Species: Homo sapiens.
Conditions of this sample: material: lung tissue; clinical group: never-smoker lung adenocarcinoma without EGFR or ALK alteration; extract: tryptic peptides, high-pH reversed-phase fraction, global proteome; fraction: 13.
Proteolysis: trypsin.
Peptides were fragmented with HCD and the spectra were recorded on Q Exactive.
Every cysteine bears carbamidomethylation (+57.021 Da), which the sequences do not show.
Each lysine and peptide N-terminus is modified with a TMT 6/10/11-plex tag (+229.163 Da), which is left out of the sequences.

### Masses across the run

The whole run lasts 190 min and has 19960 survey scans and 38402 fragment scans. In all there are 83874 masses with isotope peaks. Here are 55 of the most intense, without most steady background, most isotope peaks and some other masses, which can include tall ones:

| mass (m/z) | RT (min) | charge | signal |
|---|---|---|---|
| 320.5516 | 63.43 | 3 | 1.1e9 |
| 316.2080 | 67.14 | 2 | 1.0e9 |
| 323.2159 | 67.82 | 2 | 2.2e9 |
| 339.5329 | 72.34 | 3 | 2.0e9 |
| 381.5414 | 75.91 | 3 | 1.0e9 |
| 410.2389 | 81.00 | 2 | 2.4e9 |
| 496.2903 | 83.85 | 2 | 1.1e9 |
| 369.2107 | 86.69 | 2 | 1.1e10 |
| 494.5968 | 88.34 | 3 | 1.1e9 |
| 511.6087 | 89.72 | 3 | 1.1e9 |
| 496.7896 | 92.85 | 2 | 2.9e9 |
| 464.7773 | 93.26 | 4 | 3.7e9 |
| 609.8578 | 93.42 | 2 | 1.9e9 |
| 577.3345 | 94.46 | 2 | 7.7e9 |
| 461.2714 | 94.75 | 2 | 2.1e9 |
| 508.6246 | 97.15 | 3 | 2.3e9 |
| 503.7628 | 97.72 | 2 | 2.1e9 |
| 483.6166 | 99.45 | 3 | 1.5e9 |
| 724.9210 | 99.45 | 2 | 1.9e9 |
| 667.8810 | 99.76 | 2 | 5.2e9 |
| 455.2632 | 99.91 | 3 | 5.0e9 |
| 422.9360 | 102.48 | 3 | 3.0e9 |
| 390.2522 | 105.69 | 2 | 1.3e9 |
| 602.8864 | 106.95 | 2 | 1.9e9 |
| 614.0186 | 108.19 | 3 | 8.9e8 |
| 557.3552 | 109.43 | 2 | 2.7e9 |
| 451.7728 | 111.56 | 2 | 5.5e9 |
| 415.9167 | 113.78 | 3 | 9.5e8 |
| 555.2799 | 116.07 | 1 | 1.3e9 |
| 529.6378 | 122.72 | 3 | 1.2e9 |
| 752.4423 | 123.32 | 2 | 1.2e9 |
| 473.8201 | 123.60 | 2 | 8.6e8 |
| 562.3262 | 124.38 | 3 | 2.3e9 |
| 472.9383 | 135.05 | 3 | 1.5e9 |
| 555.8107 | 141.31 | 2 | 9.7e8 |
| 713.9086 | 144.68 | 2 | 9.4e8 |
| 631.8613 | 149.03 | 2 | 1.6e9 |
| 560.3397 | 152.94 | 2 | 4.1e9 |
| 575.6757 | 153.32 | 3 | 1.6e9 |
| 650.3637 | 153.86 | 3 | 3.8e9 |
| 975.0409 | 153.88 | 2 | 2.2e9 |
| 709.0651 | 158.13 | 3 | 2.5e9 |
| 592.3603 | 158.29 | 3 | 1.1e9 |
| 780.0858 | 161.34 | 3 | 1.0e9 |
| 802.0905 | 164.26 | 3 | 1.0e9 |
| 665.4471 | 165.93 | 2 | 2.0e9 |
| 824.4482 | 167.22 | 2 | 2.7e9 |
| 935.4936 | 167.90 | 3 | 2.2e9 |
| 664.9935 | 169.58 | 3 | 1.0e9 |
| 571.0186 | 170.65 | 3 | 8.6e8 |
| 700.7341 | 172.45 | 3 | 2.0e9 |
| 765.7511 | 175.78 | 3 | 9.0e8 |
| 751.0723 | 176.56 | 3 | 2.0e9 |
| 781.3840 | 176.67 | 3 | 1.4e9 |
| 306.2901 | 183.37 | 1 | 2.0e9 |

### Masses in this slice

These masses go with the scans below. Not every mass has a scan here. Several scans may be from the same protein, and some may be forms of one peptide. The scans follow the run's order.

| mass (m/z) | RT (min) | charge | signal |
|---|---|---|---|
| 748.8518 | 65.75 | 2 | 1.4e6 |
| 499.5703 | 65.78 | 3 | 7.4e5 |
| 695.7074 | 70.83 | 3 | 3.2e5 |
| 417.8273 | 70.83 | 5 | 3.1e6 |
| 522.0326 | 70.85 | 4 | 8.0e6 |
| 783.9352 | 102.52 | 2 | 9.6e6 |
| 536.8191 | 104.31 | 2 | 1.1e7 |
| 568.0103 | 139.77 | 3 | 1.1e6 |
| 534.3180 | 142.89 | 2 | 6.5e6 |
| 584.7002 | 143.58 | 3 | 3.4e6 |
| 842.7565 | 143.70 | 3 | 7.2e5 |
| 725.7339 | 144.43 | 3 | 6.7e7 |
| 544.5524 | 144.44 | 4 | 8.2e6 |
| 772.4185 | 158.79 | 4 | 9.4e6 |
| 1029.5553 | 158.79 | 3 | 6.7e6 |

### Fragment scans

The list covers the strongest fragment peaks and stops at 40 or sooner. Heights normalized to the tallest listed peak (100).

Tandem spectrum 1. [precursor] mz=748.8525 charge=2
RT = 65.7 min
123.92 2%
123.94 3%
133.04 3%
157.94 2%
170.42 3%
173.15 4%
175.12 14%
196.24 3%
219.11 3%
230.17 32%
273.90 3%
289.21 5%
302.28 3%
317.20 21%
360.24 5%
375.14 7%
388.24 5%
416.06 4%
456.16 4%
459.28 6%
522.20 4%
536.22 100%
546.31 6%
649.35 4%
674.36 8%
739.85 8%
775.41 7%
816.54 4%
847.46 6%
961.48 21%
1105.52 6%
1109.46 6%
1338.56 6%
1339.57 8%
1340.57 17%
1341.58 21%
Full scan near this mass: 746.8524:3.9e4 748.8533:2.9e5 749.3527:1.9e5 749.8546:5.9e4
Identified fragments: 175.12 [y1] | 536.22 [y5] | 1109.46 [y11] | 317.20 [b1] | 388.24 [b2] | 459.28 [b3] | 546.31 [b4] | 674.36 [b5] | 775.41 [b6] | 961.48 [b8] | 1105.52 [b10] | 375.14 [y3-NH3] | 289.21 [a1] | 360.24 [a2] | 739.85 [p-H2O^2] | 133.04 [Imm-C(cam)] | 230.17 [cleaved tag]
Match: SAASQTADGSGCR
Conf.: 0.99
Other candidates: -
Source protein: Rap guanine nucleotide exchange factor 1 (RAPGEF1, Q13905)

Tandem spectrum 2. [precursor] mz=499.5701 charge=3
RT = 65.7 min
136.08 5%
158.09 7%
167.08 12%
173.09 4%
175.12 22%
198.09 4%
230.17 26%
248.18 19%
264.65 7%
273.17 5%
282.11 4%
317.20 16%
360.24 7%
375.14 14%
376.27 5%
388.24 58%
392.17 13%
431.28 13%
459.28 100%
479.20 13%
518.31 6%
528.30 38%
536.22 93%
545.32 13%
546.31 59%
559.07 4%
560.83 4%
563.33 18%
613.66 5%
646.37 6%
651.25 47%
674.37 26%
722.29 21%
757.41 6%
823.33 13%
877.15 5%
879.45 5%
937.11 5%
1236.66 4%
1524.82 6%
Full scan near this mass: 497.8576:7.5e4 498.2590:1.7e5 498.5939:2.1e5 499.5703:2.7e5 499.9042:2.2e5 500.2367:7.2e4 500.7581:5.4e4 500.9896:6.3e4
Same neutral mass as scan 1, at another charge and at about the same time. Recurring here: scan 1's b1, b2, b3, b4, b5, y1 and y5.
Identified fragments: 175.12 [y1] | 392.17 [y3] | 479.20 [y4] | 536.22 [y5] | 651.25 [y6] | 722.29 [y7] | 823.33 [y8] | 317.20 [b1] | 388.24 [b2] | 459.28 [b3] | 546.31 [b4] | 674.37 [b5] | 158.09 [y1-NH3] | 375.14 [y3-NH3] | 528.30 [b4-H2O] | 757.41 [b6-H2O] | 360.24 [a2] | 431.28 [a3] | 518.31 [a4] | 646.37 [a5] | 173.09 [int. TA] | 230.17 [cleaved tag]
Match: SAASQTADGSGCR
Conf.: 0.99
Other candidates: -
Source protein: Rap guanine nucleotide exchange factor 1 (RAPGEF1, Q13905)

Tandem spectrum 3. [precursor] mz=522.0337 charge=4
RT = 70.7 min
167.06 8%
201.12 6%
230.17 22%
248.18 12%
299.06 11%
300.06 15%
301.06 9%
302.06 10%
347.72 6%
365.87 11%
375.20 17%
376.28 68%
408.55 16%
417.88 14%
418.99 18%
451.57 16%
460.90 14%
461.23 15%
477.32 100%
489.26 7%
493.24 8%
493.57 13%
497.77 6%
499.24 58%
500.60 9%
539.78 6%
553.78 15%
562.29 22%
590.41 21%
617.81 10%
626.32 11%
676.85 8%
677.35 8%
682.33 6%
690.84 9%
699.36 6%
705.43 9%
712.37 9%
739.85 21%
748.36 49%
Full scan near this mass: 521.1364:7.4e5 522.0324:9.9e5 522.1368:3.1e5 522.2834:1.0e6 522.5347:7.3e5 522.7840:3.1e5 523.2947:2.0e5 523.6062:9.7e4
Identified fragments: 376.28 [y1] | 477.32 [y2] | 590.41 [y3] | 705.43 [y4] | 497.77 [b6^2] | 562.29 [b7^2] | 375.20 [b7^3] | 626.32 [b8^2] | 417.88 [b8^3] | 690.84 [b9^2] | 460.90 [b9^3] | 748.36 [b10^2] | 499.24 [b10^3] | 489.26 [b6-NH3^2] | 553.78 [b7-NH3^2] | 617.81 [b8-NH3^2] | 682.33 [b9-NH3^2] | 739.85 [b10-NH3^2] | 230.17 [cleaved tag] | 461.23 [b9^3 isotope]
Match: RGHREEEQEDLTK
Conf.: 0.99
Other candidates: -
Source protein: SWI/SNF complex subunit SMARCC2 (SMARCC2, Q8TAQ2)

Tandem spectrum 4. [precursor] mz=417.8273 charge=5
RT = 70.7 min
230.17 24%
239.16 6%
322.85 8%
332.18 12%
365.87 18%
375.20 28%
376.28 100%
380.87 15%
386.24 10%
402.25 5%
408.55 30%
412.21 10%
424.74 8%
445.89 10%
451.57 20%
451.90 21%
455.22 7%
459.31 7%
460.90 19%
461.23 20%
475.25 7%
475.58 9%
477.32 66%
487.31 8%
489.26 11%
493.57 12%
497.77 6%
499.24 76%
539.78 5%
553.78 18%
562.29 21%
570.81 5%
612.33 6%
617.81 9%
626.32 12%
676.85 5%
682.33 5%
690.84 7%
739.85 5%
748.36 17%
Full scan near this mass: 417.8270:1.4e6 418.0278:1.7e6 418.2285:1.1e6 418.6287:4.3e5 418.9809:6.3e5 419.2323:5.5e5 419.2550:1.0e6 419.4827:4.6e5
The same neutral mass as scan 3, at another charge and at about the same time. Recurring here: that scan's b7^3, b8^2, b9^2, b9^3, b10^2, b10^3, y1 and y2.
Identified fragments: 376.28 [y1] | 477.32 [y2] | 239.16 [y2^2] | 497.77 [b6^2] | 332.18 [b6^3] | 562.29 [b7^2] | 375.20 [b7^3] | 626.32 [b8^2] | 690.84 [b9^2] | 460.90 [b9^3] | 748.36 [b10^2] | 499.24 [b10^3] | 459.31 [y2-H2O] | 424.74 [b5-NH3^2] | 489.26 [b6-NH3^2] | 553.78 [b7-NH3^2] | 617.81 [b8-NH3^2] | 682.33 [b9-NH3^2] | 739.85 [b10-NH3^2] | 230.17 [cleaved tag] | 461.23 [b9^3 isotope]
Match: RGHREEEQEDLTK
Conf.: 0.99
Other candidates: -
Source protein: SWI/SNF complex subunit SMARCC2 (SMARCC2, Q8TAQ2)

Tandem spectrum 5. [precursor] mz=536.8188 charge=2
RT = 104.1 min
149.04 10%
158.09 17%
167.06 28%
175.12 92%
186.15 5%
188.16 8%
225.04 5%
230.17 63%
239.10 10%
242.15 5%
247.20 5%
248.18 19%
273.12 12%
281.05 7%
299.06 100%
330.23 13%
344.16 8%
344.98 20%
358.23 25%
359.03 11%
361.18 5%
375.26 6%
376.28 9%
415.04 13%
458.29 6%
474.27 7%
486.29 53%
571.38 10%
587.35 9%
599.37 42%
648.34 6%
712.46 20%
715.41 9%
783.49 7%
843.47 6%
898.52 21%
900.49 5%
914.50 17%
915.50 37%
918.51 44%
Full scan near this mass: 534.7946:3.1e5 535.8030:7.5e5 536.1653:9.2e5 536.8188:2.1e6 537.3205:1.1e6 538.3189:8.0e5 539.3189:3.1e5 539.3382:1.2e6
Identified fragments: 175.12 [y1] | 361.18 [y3] | 474.27 [y4] | 587.35 [y5] | 715.41 [y6] | 358.23 [b1] | 486.29 [b2] | 599.37 [b3] | 712.46 [b4] | 783.49 [b5] | 898.52 [b6] | 158.09 [y1-NH3] | 273.12 [y2-NH3] | 344.16 [y3-NH3] | 330.23 [a1] | 458.29 [a2] | 571.38 [a3] | 242.15 [int. QL] | 230.17 [cleaved tag]
Match: QQLLADR
Conf.: 0.99
Other candidates: -
Source protein: SWI/SNF complex subunit SMARCC2 (SMARCC2, Q8TAQ2)

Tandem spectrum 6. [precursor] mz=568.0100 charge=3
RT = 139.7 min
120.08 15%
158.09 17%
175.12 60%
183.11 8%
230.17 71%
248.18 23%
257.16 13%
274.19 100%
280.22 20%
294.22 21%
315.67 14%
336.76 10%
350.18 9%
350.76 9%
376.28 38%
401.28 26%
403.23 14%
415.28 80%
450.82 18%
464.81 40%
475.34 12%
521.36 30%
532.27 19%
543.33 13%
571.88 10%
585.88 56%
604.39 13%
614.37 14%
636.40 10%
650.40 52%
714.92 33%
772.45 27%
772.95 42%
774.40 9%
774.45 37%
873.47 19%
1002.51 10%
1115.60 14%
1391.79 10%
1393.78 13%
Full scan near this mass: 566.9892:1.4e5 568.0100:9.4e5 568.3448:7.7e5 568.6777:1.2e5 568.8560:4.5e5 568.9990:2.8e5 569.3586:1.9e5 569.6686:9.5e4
Identified fragments: 175.12 [y1] | 274.19 [y2] | 403.23 [y3] | 532.27 [y4] | 774.40 [y6] | 873.47 [y7] | 1002.51 [y8] | 1115.60 [y9] | 294.22 [b1^2] | 350.76 [b2^2] | 415.28 [b3^2] | 464.81 [b4^2] | 521.36 [b5^2] | 585.88 [b6^2] | 650.40 [b7^2] | 714.92 [b8^2] | 158.09 [y1-NH3] | 257.16 [y2-NH3] | 230.17 [cleaved tag]
Match: KLEVLEEEVR
Conf.: 0.99
Other candidates: -
Source protein: Coiled-coil domain-containing protein 88B (CCDC88B, A6NC98)

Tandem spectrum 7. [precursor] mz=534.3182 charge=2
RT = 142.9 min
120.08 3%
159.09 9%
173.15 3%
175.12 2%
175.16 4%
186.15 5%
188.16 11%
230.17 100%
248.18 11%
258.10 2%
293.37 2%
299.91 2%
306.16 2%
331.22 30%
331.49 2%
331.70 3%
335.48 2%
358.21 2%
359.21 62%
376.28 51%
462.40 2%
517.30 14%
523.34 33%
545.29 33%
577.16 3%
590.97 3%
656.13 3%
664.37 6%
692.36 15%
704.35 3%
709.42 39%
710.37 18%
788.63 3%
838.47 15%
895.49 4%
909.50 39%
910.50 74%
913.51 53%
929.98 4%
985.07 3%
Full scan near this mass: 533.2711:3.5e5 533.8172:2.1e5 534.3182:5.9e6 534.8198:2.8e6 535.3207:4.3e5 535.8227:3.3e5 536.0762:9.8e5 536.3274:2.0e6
Identified fragments: none
Match: unidentified

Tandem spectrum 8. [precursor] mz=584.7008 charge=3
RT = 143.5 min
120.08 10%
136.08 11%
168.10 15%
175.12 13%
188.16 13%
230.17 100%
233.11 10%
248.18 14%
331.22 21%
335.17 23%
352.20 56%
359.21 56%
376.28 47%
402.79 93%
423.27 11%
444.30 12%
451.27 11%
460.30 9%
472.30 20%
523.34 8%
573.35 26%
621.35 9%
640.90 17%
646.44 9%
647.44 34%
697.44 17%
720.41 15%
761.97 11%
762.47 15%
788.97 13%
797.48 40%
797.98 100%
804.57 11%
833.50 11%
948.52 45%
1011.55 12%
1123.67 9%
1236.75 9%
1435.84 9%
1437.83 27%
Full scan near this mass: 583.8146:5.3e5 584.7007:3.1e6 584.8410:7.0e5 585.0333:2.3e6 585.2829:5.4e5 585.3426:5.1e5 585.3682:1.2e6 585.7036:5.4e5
Identified fragments: 376.28 [y1] | 804.57 [y3] | 402.79 [y3^2] | 460.30 [y4^2] | 640.90 [y7^2] | 697.44 [y8^2] | 359.21 [b1] | 472.30 [b2] | 573.35 [b3] | 720.41 [b4] | 833.50 [b5] | 948.52 [b6] | 331.22 [a1] | 444.30 [a2] | 120.08 [Imm-F] | 230.17 [cleaved tag]
Match: EITFLDAKK
Conf.: 0.99
Other candidates: -
Source protein: Inverted formin-2 (INF2, Q27J81)

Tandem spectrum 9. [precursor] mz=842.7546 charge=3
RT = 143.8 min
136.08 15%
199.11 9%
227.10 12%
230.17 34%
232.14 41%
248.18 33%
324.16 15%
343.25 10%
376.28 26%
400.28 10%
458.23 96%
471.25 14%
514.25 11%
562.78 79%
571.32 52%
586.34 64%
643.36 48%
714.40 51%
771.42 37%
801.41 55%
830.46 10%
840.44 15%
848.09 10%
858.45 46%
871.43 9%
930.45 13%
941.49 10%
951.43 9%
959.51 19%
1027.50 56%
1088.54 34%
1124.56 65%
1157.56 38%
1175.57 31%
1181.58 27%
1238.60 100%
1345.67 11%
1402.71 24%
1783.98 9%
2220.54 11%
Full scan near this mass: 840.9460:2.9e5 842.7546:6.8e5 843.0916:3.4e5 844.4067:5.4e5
Identified fragments: 232.14 [y2] | 458.23 [y4] | 571.32 [y5] | 801.41 [y7] | 930.45 [y8] | 1027.50 [y9] | 514.25 [y9^2] | 1124.56 [y10] | 562.78 [y10^2] | 1181.58 [y11] | 1238.60 [y12] | 343.25 [b1] | 400.28 [b2] | 586.34 [b4] | 643.36 [b5] | 714.40 [b6] | 771.42 [b7] | 858.45 [b8] | 959.51 [b9] | 1088.54 [b10] | 1175.57 [b11] | 1345.67 [b13] | 1402.71 [b14] | 840.44 [b8-H2O] | 941.49 [b9-H2O] | 1157.56 [b11-H2O] | 830.46 [a8] | 199.11 [int. PE-CO] | 227.10 [int. PE] | 324.16 [int. PPE] | 230.17 [cleaved tag]
Match: LGADGAGSTESLGGPPETELPEGR
Conf.: 0.99
Other candidates: -
Source protein: Coiled-coil domain-containing protein 88B (CCDC88B, A6NC98)

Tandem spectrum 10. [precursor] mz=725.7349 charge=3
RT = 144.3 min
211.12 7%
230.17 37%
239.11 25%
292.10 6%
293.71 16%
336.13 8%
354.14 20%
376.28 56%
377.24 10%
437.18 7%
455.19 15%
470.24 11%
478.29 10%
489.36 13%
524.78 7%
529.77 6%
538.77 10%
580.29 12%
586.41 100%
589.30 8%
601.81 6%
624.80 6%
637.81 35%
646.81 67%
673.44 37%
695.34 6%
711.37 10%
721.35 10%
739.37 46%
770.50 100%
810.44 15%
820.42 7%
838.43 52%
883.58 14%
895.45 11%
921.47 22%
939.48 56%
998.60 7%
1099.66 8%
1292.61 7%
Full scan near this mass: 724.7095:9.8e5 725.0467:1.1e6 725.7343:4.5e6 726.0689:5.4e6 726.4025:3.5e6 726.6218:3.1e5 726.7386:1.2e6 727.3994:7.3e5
Identified fragments: 376.28 [y1] | 489.36 [y2] | 586.41 [y3] | 293.71 [y3^2] | 673.44 [y4] | 770.50 [y5] | 883.58 [y6] | 998.60 [y7] | 1099.66 [y8] | 377.24 [b1] | 478.29 [b2] | 739.37 [b4] | 838.43 [b5] | 939.48 [b6] | 538.77 [b7^2] | 589.30 [b8^2] | 1292.61 [b9] | 646.81 [b9^2] | 721.35 [b4-H2O] | 820.42 [b5-H2O] | 921.47 [b6-H2O] | 529.77 [b7-H2O^2] | 580.29 [b8-H2O^2] | 637.81 [b9-H2O^2] | 711.37 [a4] | 810.44 [a5] | 211.12 [int. TH-CO] | 239.11 [int. TH] | 336.13 [int. HTD-H2O] | 354.14 [int. HTD] | 455.19 [int. THTD] | 230.17 [cleaved tag]
Match: FTCTVTHTDLPSPLK
Conf.: 0.99
Other candidates: -
Source protein: Immunoglobulin heavy constant mu (IGHM, P01871) (or a close relative)

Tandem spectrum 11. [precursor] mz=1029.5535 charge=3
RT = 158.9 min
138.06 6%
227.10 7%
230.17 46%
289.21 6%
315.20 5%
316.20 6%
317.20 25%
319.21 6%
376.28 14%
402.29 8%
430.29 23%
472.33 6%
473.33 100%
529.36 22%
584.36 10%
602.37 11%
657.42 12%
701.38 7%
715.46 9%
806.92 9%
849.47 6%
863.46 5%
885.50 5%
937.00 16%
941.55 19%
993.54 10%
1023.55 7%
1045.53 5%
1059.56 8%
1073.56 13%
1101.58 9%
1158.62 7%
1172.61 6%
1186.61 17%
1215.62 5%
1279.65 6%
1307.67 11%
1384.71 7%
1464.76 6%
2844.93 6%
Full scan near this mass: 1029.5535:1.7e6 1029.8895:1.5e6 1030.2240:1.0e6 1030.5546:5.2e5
Identified fragments: 376.28 [y1] | 473.33 [y2] | 602.37 [y3] | 715.46 [y4] | 941.55 [y6] | 1101.58 [y7] | 1215.62 [y18^2] | 1279.65 [y19^2] | 317.20 [b1] | 430.29 [b2] | 529.36 [b3] | 657.42 [b4] | 885.50 [b6] | 1045.53 [b7] | 1158.62 [b8] | 701.38 [b10^2] | 806.92 [b12^2] | 863.46 [b13^2] | 937.00 [b14^2] | 993.54 [b15^2] | 1073.56 [b16^2] | 1186.61 [b18^2] | 1307.67 [b20^2] | 584.36 [y3-H2O] | 1384.71 [b10-NH3] | 289.21 [a1] | 402.29 [a2] | 1023.55 [p-H2O^3] | 227.10 [int. PE] | 230.17 [cleaved tag]
Match: SLVQNNCLSRPNIFLCPEIEPK
Conf.: 0.99
Other candidates: -
Source protein: SWI/SNF complex subunit SMARCC2 (SMARCC2, Q8TAQ2)

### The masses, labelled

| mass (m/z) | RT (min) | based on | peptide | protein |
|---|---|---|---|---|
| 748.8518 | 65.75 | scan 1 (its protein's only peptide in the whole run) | SAASQTADGSGCR | RAPGEF1 (rests on one peptide) |
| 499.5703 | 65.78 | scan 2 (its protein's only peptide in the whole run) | SAASQTADGSGCR | RAPGEF1 (rests on one peptide) |
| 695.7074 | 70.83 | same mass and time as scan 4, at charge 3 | RGHREEEQEDLTK | SMARCC2 |
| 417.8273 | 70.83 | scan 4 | RGHREEEQEDLTK | SMARCC2 |
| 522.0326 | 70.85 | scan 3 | RGHREEEQEDLTK | SMARCC2 |
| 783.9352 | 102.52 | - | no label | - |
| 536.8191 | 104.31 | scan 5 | QQLLADR | SMARCC2 |
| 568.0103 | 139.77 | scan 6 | KLEVLEEEVR | CCDC88B |
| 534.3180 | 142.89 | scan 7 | no label | - |
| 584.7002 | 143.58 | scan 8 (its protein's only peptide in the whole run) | EITFLDAKK | INF2 (rests on one peptide) |
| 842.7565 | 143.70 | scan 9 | LGADGAGSTESLGGPPETELPEGR | CCDC88B |
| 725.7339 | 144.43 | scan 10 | FTCTVTHTDLPSPLK | IGHM (or a close relative) |
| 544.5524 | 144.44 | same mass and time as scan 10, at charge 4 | FTCTVTHTDLPSPLK | IGHM (or a close relative) |
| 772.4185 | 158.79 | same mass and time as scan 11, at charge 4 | SLVQNNCLSRPNIFLCPEIEPK | SMARCC2 |
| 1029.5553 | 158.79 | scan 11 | SLVQNNCLSRPNIFLCPEIEPK | SMARCC2 |

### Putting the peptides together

- Scans 3, 4, 5 and 11: 3 peptides of SWI/SNF complex subunit SMARCC2 (SMARCC2, Q8TAQ2). These scans cover residues 130-151, 329-341 and 925-931 of its 1214 residues.
- Scans 6 and 9: 2 peptides of Coiled-coil domain-containing protein 88B (CCDC88B, A6NC98). These scans cover residues 1049-1058 and 1338-1361 of its 1476 residues.